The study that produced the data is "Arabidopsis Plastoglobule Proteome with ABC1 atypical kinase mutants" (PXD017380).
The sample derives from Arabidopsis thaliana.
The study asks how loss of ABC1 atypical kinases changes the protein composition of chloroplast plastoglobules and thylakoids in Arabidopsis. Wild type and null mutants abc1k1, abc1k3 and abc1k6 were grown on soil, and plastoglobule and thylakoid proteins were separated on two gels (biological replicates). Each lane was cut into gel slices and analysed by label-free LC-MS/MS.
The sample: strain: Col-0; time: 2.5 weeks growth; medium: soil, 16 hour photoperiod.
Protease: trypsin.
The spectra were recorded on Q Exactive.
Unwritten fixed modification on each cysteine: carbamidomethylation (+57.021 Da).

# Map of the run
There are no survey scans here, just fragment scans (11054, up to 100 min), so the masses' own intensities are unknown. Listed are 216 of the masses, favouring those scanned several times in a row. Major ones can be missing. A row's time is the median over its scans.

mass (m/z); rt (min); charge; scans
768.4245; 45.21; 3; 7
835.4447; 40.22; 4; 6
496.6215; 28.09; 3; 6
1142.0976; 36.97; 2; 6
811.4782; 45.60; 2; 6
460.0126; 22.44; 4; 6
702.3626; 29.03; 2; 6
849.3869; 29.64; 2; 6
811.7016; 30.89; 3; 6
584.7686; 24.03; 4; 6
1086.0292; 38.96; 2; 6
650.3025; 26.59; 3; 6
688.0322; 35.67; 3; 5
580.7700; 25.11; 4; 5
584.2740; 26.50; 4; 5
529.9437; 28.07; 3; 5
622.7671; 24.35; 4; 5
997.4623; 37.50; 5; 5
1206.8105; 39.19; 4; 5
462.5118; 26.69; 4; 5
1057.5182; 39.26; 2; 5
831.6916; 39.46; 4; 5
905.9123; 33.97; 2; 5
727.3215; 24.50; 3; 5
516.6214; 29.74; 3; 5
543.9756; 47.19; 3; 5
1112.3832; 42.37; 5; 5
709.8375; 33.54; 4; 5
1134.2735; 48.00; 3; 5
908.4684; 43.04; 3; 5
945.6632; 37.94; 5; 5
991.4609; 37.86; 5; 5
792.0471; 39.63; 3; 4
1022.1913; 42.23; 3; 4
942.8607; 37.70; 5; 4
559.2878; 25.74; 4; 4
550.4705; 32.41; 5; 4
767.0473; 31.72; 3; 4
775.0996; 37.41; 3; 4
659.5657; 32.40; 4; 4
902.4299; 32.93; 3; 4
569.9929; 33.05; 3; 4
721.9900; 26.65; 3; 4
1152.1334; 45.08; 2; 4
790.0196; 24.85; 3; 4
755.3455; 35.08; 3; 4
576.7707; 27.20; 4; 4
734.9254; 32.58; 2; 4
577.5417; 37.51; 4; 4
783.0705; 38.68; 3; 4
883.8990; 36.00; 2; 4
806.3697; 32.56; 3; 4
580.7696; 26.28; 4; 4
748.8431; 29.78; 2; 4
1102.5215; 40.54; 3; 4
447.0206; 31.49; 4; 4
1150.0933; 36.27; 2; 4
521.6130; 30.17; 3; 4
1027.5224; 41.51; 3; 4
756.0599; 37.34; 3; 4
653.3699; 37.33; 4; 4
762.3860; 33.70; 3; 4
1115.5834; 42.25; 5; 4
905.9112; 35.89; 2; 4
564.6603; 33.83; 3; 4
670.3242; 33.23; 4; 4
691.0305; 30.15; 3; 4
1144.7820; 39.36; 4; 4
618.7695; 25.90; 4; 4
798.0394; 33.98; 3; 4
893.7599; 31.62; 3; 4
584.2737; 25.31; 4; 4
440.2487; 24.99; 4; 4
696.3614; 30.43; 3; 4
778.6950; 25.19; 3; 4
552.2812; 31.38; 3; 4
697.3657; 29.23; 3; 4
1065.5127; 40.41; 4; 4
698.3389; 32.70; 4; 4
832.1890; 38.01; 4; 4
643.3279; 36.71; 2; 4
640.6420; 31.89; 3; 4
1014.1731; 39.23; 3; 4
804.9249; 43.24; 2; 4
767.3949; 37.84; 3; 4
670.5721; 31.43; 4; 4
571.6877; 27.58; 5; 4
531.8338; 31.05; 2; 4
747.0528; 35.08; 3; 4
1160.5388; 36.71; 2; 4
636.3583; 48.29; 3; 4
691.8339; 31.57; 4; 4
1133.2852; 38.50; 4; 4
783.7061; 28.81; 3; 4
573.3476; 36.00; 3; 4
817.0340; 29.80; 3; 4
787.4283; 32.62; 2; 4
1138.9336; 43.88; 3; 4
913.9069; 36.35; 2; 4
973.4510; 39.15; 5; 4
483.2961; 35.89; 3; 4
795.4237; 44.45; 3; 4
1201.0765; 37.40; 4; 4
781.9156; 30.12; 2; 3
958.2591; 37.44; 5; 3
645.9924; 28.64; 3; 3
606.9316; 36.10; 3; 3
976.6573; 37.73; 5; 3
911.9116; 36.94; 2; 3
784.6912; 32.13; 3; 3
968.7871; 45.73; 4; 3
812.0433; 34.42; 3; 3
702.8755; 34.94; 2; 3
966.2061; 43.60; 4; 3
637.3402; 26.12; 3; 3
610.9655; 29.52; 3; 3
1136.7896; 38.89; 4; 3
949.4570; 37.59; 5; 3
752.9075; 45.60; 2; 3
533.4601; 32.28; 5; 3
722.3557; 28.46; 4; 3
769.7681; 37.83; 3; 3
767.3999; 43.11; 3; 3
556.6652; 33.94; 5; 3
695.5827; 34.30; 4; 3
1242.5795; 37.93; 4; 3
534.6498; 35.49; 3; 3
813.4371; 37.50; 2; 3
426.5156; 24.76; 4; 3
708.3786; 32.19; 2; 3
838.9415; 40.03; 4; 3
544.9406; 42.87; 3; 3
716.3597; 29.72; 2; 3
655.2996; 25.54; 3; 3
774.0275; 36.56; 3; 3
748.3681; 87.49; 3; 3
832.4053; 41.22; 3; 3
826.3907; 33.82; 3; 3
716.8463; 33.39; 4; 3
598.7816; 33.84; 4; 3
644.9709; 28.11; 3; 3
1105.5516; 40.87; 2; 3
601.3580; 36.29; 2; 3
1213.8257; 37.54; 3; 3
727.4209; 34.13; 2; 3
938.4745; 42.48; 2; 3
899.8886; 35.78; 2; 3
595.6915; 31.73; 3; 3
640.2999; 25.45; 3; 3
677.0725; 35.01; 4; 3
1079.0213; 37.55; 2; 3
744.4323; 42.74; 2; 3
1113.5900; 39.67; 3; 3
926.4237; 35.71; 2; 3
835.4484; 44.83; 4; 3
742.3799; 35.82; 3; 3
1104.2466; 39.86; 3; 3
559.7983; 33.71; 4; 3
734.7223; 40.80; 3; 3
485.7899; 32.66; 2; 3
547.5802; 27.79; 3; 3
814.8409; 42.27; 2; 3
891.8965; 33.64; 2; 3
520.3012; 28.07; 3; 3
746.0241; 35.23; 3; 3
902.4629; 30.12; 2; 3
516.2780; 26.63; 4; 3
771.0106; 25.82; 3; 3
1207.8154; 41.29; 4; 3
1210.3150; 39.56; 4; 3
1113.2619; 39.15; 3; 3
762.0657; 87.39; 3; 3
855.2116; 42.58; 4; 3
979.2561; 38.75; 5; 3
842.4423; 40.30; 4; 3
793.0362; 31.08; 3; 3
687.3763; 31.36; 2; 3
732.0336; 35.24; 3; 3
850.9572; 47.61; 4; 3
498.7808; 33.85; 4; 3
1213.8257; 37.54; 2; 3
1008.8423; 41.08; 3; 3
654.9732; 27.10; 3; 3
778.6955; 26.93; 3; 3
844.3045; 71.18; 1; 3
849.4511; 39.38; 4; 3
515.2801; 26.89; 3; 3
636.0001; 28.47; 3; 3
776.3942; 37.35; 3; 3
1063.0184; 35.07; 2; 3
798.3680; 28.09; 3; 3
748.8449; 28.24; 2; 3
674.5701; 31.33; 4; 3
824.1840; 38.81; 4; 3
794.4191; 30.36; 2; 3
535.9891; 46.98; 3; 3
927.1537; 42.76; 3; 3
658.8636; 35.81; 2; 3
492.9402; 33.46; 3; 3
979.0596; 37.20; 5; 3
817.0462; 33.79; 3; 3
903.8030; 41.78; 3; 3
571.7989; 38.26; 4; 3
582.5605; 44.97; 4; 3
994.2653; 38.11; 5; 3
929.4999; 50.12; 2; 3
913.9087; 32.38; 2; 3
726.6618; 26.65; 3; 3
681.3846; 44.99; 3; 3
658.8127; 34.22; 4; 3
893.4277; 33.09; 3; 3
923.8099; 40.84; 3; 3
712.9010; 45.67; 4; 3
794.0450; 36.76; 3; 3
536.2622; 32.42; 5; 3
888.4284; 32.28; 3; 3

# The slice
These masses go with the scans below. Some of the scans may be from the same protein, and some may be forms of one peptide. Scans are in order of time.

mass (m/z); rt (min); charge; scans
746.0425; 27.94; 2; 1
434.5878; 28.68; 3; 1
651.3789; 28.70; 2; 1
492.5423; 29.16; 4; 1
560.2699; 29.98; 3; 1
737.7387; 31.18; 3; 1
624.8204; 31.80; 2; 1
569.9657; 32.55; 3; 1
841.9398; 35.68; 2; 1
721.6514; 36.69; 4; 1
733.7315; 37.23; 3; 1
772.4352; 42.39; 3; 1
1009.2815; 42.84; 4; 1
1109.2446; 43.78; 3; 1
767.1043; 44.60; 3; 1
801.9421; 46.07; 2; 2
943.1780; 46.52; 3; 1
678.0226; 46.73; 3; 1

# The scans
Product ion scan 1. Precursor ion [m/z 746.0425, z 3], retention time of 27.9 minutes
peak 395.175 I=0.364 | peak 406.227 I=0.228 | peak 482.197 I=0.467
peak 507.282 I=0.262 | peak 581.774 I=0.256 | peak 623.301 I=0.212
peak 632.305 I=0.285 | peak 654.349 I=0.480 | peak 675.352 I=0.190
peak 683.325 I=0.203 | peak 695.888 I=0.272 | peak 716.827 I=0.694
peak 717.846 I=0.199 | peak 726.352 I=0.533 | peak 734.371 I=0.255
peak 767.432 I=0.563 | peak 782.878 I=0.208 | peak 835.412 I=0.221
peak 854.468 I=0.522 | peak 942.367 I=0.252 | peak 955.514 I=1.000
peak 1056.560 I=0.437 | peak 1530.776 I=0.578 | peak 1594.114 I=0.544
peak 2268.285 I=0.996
Peaks accounted for: b3 = 395.175 | y4 = 406.227 | b4 = 482.197 | y5 = 507.282 | b11-H2O^2 = 581.774 | b12-H2O^2 = 632.305 | y6 = 654.349 | b13-NH3^2 = 683.325 | b14-H2O^2 = 726.352 | y7 = 767.432 | b15-H2O^2 = 782.878 | y8 = 854.468 | y9 = 955.514 | y10 = 1056.560
Peptide call: (+42.01)-SHQSPKPSTSTTTSIFTSATK, probability 90%

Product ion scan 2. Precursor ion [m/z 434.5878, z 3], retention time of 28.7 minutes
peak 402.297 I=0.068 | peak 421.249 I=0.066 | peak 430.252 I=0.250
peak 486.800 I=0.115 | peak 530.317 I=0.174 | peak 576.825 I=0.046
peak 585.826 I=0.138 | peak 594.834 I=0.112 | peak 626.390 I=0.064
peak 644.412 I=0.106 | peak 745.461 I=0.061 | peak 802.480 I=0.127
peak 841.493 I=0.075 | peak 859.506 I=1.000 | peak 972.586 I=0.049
Peaks accounted for: y8-H2O^2 = 421.249 | y8^2 = 430.252 | y9^2 = 486.800 | y10^2 = 530.317 | y11-H2O^2 = 585.826 | y11^2 = 594.834 | y5 = 644.412 | y6 = 745.461 | y7 = 802.480 | y8-H2O = 841.493 | y8 = 859.506 | y9 = 972.586
Peptide call: IESIGGTLEKVR, probability 99%

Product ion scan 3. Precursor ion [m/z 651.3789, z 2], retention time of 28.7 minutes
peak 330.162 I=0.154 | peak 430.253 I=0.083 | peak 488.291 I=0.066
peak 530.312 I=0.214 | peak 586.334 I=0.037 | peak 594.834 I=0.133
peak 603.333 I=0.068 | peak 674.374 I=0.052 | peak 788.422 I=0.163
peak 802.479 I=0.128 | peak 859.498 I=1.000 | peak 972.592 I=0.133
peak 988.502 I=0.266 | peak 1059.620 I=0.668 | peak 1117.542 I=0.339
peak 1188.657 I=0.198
Same neutral mass as scan 2, in a different charge state and at about the same time. Recurring here: scan 2's y7, y8, y8^2, y9, y10^2 and y11^2.
Peaks accounted for: b3 = 330.162 | y8^2 = 430.253 | y10^2 = 530.312 | y11^2 = 594.834 | y7 = 802.479 | y8 = 859.498 | y9 = 972.592 | y10 = 1059.620 | y11 = 1188.657
Peptide call: IESIGGTLEKVR, probability 90%

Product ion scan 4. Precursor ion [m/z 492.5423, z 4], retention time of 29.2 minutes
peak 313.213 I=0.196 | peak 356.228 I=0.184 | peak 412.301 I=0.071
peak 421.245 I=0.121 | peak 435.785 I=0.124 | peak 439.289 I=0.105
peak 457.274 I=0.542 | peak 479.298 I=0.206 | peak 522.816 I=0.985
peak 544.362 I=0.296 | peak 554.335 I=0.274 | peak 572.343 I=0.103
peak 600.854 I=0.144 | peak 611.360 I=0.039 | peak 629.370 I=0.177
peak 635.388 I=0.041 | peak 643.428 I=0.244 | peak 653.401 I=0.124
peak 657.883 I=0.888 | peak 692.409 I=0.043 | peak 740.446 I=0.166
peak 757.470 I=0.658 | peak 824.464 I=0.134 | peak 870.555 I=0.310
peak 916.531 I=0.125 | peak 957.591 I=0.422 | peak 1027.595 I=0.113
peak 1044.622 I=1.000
Peaks accounted for: b4 = 356.228 | y7^2 = 435.785 | b5 = 457.274 | y8^2 = 479.298 | y9^2 = 522.816 | y4 = 544.362 | b6 = 554.335 | y10^2 = 572.343 | y11^2 = 600.854 | y12^2 = 629.370 | b7-H2O = 635.388 | y5 = 643.428 | b7 = 653.401 | y13^2 = 657.883 | b8-H2O = 692.409 | y6-NH3 = 740.446 | y6 = 757.470 | b10 = 824.464 | y7 = 870.555 | y8 = 957.591 | y9-NH3 = 1027.595 | y9 = 1044.622
Peptide call: GGLKTPVGGGVSSLNVQLRK, probability 99%

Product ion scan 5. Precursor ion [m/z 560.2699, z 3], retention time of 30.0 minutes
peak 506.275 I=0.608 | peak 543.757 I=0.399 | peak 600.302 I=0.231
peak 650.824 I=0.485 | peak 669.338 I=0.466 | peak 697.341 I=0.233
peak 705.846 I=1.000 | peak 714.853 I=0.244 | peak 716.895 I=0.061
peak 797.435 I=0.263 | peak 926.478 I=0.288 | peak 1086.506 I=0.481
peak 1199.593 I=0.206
Peaks accounted for: y4 = 506.275 | y8^2 = 543.757 | y9^2 = 600.302 | y10^2 = 650.824 | y5 = 669.338 | y11-H2O^2 = 705.846 | y11^2 = 714.853 | y6 = 797.435 | y7 = 926.478 | y8 = 1086.506 | y9 = 1199.593
Peptide call: SYQTLCEKYPSFR, probability 99%

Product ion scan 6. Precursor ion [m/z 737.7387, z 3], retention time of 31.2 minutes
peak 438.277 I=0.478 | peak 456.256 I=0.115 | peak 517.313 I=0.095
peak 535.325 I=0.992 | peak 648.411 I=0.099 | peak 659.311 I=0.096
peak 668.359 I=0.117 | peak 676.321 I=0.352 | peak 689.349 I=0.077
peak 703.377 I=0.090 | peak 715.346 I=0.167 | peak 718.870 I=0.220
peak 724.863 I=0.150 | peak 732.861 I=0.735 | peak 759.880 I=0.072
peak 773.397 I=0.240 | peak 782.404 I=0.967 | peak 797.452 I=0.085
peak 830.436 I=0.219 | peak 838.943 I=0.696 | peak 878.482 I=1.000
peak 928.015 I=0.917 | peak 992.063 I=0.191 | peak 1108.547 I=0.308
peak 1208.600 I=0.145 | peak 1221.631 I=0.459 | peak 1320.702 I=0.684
Peaks accounted for: y4 = 438.277 | b4 = 456.256 | y5 = 535.325 | y6 = 648.411 | b11^2 = 676.321 | b12^2 = 732.861 | b13-H2O^2 = 773.397 | b13^2 = 782.404 | b14-NH3^2 = 830.436 | b14^2 = 838.943 | y15^2 = 878.482 | y16^2 = 928.015 | y17^2 = 992.063
Peptide call: NNKVYTRLDSCLVIPPPPK, probability 99%

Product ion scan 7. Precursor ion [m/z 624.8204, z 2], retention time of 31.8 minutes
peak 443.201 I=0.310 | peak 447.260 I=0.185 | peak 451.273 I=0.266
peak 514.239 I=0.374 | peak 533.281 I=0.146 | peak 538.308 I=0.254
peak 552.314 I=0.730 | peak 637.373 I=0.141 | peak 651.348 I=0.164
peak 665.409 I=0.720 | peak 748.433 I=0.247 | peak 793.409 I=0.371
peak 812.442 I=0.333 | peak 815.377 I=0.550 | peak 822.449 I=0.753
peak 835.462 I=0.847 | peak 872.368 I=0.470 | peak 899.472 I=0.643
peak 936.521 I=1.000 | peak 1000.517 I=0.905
Peaks accounted for: y3 = 451.273 | y4 = 552.314 | y5 = 665.409 | y6 = 812.442 | y7 = 899.472 | y8-CH4SO = 936.521 | y8 = 1000.517
Peptide call: FTTSM(+15.99)ITYIR, probability 99%

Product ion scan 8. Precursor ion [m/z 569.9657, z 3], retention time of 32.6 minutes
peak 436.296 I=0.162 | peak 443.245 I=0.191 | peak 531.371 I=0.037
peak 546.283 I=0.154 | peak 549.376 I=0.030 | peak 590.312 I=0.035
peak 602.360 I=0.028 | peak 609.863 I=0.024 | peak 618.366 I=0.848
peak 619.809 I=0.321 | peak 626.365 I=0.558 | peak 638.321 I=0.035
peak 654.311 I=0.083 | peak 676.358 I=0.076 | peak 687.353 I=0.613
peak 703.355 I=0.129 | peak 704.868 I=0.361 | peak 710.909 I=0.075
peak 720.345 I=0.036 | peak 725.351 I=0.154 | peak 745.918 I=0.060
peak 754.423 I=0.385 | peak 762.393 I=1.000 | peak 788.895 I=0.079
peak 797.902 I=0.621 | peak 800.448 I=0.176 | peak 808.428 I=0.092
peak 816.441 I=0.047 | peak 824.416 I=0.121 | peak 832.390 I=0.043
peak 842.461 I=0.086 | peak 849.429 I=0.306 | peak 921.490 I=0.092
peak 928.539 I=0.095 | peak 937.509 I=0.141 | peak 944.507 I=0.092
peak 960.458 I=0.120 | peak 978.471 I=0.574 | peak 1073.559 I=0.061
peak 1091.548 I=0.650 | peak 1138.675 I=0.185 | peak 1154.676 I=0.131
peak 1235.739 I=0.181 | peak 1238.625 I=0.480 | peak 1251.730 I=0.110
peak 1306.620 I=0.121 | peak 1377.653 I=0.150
Peaks accounted for: y9^2 = 546.283 | y5 = 602.360 | y11^2 = 676.358 | y12^2 = 704.868 | y6 = 762.393 | y14-H2O^2 = 788.895 | y14^2 = 797.902 | y7 = 849.429 | y8-H2O = 960.458 | y8 = 978.471 | y9 = 1091.548 | y10 = 1238.625
Peptide call: LADGLFLESCREVAK, probability 99%

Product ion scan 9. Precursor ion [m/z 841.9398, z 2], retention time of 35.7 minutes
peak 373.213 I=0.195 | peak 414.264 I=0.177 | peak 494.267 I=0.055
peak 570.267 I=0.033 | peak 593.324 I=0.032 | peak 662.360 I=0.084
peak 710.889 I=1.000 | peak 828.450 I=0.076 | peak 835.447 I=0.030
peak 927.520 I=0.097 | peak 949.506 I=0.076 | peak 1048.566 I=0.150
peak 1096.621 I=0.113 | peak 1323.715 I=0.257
Peaks accounted for: y3 = 373.213 | y12^2 = 662.360 | y13^2 = 710.889 | y7 = 828.450 | y8 = 927.520 | y12 = 1323.715
Peptide call: FDPPEGIVIENVPEK, probability 90%

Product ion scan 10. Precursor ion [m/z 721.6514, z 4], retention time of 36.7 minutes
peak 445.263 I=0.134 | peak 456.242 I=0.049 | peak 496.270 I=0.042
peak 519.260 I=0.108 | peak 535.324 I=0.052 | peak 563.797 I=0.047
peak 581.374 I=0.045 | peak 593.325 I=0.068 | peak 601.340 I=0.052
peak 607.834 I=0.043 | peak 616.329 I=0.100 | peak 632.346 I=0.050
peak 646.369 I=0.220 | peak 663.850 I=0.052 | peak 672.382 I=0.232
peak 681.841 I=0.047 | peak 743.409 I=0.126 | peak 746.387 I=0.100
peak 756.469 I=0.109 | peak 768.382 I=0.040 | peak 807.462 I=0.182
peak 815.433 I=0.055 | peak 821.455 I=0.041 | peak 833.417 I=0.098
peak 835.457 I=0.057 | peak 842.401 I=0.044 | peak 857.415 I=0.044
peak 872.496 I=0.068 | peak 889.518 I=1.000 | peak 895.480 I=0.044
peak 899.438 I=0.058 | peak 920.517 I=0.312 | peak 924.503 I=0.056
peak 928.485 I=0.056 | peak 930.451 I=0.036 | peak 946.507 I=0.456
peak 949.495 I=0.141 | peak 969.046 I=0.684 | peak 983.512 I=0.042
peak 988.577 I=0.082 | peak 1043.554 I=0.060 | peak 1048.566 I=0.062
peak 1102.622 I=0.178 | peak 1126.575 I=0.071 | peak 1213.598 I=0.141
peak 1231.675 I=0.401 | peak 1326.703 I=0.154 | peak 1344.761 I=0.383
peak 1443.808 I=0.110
Peaks accounted for: y8^2 = 445.263 | y5 = 535.324 | internal PEKFV = 601.340 | y11-NH3^2 = 607.834 | y11^2 = 616.329 | y18^3 = 646.369 | b13^2 = 663.850 | y15^2 = 807.462 | y8-NH3 = 872.496 | y8 = 889.518 | y17^2 = 920.517 | b9-H2O = 928.485 | b9 = 946.507 | y18^2 = 969.046 | y9 = 988.577 | b10 = 1043.554 | y10 = 1102.622 | y11 = 1231.675 | y12 = 1344.761 | y13 = 1443.808
Peptide call: LSNLGAKFDPPEGIVIENVPEKFVAAK as its M+1 isotope, probability 90%

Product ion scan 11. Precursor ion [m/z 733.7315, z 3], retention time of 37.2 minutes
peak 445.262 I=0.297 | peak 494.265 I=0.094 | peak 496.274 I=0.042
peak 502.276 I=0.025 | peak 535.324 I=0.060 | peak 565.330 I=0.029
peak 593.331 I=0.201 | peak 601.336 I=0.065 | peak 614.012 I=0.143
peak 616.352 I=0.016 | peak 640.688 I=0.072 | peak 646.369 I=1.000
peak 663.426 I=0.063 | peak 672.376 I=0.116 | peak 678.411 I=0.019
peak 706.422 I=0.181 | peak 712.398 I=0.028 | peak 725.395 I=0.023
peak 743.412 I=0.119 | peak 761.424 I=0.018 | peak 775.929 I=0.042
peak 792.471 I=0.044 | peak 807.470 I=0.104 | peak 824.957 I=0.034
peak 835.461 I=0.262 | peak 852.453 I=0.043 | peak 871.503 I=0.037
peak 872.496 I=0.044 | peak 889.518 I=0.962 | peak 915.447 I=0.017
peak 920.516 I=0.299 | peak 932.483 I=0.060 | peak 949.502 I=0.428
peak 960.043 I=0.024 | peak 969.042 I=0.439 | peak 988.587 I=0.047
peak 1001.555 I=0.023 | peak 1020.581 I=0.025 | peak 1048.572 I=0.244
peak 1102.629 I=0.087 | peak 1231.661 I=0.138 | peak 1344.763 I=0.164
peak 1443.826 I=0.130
Relative to scan 9, the neutral mass is about 516.31 Da heavier. Moved by the same mass, divided by the ion's charge: that scan's y3 to 889.518 (y8 here), y7 to 1344.763 (y12 here), y8 to 1443.826 (y13 here), y12^2 to 920.516 (y17^2 here), y13^2 to 969.042 (y18^2 here).
Peaks accounted for: y8^2 = 445.262 | internal PPEGI = 494.265 | y5 = 535.324 | internal PPEGIV = 593.331 | internal PEKFV = 601.336 | y17^3 = 614.012 | y18^3 = 646.369 | y6 = 663.426 | internal PEKFVA = 672.376 | y7 = 792.471 | y15^2 = 807.470 | y8-H2O = 871.503 | y8-NH3 = 872.496 | y8 = 889.518 | y17^2 = 920.516 | y18-H2O^2 = 960.043 | y18^2 = 969.042 | y9 = 988.587 | y10 = 1102.629 | y11 = 1231.661 | y12 = 1344.763 | y13 = 1443.826
Peptide call: FDPPEGIVIENVPEKFVAAK, probability 99%

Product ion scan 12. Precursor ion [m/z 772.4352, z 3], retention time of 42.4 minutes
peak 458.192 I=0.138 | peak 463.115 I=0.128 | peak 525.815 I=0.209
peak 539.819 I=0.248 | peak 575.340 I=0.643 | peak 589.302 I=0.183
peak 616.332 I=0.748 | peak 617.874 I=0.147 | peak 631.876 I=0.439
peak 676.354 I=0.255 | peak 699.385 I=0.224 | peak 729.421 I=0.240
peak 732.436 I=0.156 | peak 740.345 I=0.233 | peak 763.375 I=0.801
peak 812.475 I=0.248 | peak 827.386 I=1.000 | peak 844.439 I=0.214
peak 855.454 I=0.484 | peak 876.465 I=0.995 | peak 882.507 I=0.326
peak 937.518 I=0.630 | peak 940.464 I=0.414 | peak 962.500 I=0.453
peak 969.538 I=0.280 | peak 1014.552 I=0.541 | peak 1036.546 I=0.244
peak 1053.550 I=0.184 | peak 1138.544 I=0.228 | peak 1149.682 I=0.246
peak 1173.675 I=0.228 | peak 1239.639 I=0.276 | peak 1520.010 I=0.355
Peaks accounted for: b10^2 = 539.819 | b11^2 = 575.340 | b12^2 = 631.876 | y6 = 740.345 | y7-CH4SO = 763.375 | y7 = 827.386 | y8-CH4SO = 876.465 | b8 = 882.507 | y8 = 940.464 | b19^2 = 1014.552 | y9 = 1053.550 | b11 = 1149.682 | y11-CH4SO = 1173.675
Peptide call: IVLENKANPVALLLSSAM(+15.99)M(+15.99)LR, probability 90%

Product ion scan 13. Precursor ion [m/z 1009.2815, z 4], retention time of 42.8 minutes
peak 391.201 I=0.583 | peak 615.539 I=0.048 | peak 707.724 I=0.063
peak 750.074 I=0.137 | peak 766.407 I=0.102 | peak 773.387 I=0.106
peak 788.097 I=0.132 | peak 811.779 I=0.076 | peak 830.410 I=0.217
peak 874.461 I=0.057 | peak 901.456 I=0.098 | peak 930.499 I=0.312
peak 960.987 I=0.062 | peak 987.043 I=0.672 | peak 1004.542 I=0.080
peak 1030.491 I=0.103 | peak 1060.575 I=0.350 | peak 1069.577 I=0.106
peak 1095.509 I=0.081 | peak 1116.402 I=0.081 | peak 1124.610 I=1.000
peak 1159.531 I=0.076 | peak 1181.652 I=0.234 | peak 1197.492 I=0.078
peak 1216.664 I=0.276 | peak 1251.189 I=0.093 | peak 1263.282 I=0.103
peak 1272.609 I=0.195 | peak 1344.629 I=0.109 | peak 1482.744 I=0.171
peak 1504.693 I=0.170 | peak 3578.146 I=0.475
Peaks accounted for: y3 = 391.201 | b19^3 = 750.074 | y8-CH4SO = 766.407 | y7 = 773.387 | y8 = 830.410 | b16^2 = 930.499 | b17^2 = 987.043 | y10 = 1030.491 | b18^2 = 1060.575 | b19^2 = 1124.610 | y11 = 1159.531 | b21^2 = 1216.664 | y12 = 1272.609
Peptide call: LIQPLKDKYPNISYADLFQLASATAIEEAGGPDIPM(+15.99)K, probability 90%

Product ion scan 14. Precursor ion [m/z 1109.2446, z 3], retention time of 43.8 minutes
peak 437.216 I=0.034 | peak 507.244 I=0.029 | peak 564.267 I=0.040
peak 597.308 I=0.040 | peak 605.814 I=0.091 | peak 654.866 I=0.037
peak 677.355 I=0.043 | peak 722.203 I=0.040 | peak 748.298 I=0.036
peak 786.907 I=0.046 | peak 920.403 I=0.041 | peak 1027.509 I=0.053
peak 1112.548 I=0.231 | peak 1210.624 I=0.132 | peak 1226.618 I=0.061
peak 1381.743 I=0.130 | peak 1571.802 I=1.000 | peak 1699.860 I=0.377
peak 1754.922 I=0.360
Peaks accounted for: y6 = 564.267 | b11-NH3^2 = 597.308 | b11^2 = 605.814 | y7 = 677.355 | b11 = 1210.624 | y12 = 1226.618 | b26^2 = 1381.743 | y15 = 1571.802 | y17 = 1699.860 | b17 = 1754.922
Peptide call: LRNEVNNEAAVLGFVGAPFTLSSYVIEGGSSK, probability 60% / none of these, probability 40%

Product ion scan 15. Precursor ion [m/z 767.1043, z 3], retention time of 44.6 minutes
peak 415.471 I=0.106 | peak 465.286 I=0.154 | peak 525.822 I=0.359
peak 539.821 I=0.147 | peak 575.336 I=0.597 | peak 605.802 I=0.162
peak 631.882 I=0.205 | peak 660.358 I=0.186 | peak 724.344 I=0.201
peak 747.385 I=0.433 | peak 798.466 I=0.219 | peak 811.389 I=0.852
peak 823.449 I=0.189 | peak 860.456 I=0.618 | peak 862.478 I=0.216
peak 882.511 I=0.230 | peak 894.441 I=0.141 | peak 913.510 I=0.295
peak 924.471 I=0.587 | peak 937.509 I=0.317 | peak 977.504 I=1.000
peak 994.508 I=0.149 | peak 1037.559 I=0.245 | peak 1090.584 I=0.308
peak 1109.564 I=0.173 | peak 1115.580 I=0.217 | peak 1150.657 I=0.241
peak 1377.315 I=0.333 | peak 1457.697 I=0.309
Relative to scan 12, the neutral mass is about 15.99 Da lighter. The peaks in common include scan 12's b8, b10^2, b11^2 and b12^2. Shifted by that mass: that scan's y7 to 811.389, y8 to 924.471, y9 to 1037.559.
Peaks accounted for: b10^2 = 539.821 | b11^2 = 575.336 | b12^2 = 631.882 | y6-CH4SO = 660.358 | y7-CH4SO = 747.385 | y7 = 811.389 | b8 = 882.511 | y8 = 924.471 | y9 = 1037.559
Peptide call: IVLENKANPVALLLSSAM(+15.99)MLR, probability 50% / IVLENKANPVALLLSSAMM(+15.99)LR, probability 40%
These differ only in where the modification sits.
Looks chimeric with: IITHPNFNGNTLDNDIM(+15.99)LIK [z=3] - b4 = 465.286 | b7 = 823.449 | y7 = 862.478 | y8 = 977.504 | y9 = 1090.584

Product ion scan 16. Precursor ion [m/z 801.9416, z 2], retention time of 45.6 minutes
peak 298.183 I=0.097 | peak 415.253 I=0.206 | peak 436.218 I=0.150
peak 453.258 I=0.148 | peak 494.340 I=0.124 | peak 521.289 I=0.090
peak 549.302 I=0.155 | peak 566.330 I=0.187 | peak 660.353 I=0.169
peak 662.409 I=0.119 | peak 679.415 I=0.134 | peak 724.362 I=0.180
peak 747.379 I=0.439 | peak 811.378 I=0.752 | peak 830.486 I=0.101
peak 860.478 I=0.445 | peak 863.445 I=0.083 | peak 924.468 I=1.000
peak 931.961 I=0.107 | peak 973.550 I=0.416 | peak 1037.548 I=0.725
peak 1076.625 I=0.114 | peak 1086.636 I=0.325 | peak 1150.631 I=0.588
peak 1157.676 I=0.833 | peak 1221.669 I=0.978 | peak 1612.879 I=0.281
Peaks accounted for: b5-NH3 = 436.218 | b6-NH3 = 549.302 | b6 = 566.330 | y6-CH4SO = 660.353 | b7 = 679.415 | y7-CH4SO = 747.379 | y7 = 811.378 | y8 = 924.468 | y9-CH4SO = 973.550 | y9 = 1037.548 | y10-CH4SO = 1086.636 | y10 = 1150.631 | y11-CH4SO = 1157.676 | y11 = 1221.669
Peptide call: ANPVALLLSSAM(+15.99)MLR, probability 50% / ANPVALLLSSAMM(+15.99)LR, probability 40%
These differ only in where the modification sits.

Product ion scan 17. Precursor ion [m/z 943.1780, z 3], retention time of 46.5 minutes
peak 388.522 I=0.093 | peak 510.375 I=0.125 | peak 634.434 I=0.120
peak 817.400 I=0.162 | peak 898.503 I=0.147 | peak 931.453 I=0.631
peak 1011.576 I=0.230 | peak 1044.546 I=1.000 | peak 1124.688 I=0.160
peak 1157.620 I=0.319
Peaks accounted for: y7 = 817.400 | b9 = 898.503 | y8 = 931.453 | b10 = 1011.576 | y9 = 1044.546 | b11 = 1124.688 | y10 = 1157.620
Peptide call: NASGDVLKLLLDTAGTTILNNDQEALK, probability 90%

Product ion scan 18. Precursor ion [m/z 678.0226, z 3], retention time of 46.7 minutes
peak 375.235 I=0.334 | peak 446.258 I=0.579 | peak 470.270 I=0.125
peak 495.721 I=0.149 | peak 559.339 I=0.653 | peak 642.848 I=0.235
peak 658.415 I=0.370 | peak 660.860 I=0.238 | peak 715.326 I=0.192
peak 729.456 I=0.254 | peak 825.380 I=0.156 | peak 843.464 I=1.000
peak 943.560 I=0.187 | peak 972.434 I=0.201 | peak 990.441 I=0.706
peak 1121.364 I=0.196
Peaks accounted for: y4 = 446.258 | y5 = 559.339 | y6 = 658.415 | b8-H2O = 715.326 | y7 = 729.456 | y9 = 943.560 | b10-H2O = 972.434 | b10 = 990.441
Peptide call: DLGGTSTTQEVVDAVIAKLD, probability 90%

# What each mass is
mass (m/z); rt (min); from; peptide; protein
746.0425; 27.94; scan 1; (+42.01)-SHQSPKPSTSTTTSIFTSATK; Uncharacterized protein At5g44000 (Q67XY1)
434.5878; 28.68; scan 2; IESIGGTLEKVR; Initiation factor 4F subunit (DUF1350) (Q9M236)
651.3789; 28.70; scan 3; IESIGGTLEKVR; Initiation factor 4F subunit (DUF1350) (Q9M236)
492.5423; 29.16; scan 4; GGLKTPVGGGVSSLNVQLRK; IDH1
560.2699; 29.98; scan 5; SYQTLCEKYPSFR; HEME2
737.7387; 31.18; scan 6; NNKVYTRLDSCLVIPPPPK; Initiation factor 4F subunit (DUF1350) (Q9M236)
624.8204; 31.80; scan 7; FTTSM(+15.99)ITYIR; HEME2
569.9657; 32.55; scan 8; LADGLFLESCREVAK; IDH1 (or a close relative)
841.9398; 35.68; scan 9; FDPPEGIVIENVPEK; APXT
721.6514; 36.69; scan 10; LSNLGAKFDPPEGIVIENVPEKFVAAK as its M+1 isotope; APXT
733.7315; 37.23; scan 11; FDPPEGIVIENVPEKFVAAK; APXT
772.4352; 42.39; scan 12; IVLENKANPVALLLSSAM(+15.99)M(+15.99)LR; IDH1
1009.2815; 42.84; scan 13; LIQPLKDKYPNISYADLFQLASATAIEEAGGPDIPM(+15.99)K; APXT
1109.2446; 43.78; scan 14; LRNEVNNEAAVLGFVGAPFTLSSYVIEGGSSK (uncertain); HEME2, if the peptide is right
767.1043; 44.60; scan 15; IVLENKANPVALLLSSAM(+15.99)MLR (site uncertain); IDH1
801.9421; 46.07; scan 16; ANPVALLLSSAM(+15.99)MLR (site uncertain); IDH1 (or a close relative)
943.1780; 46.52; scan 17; NASGDVLKLLLDTAGTTILNNDQEALK; Initiation factor 4F subunit (DUF1350) (Q9M236)
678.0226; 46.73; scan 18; DLGGTSTTQEVVDAVIAKLD; IDH1

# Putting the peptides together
- Scans 2, 3, 6 and 17: 3 peptides of Initiation factor 4F subunit (DUF1350) (T18D12_110, Q9M236). These scans cover residues 40-58, 214-240 and 307-318 of its 373 residues.
- Scans 4, 8, 12, 15, 16 and 18: 5 peptides of Isocitrate dehydrogenase [NAD] regulatory subunit 1, mitochondrial (IDH1, Q8LFC0). These scans cover residues 98-117, 207-221, 300-320 and 348-367 of its 367 residues. 2 of the peptides could also come from a close relative.
- Scans 5 and 7: 2 peptides of Uroporphyrinogen decarboxylase 2, chloroplastic (HEME2, O22886). These scans cover residues 82-94 and 232-241 of its 394 residues. Scan 14 may belong here too.
- Scans 9, 10, 11 and 13: 4 peptides of L-ascorbate peroxidase T, chloroplastic (APXT, Q42593). These scans cover residues 154-190 and 336-362 of its 426 residues.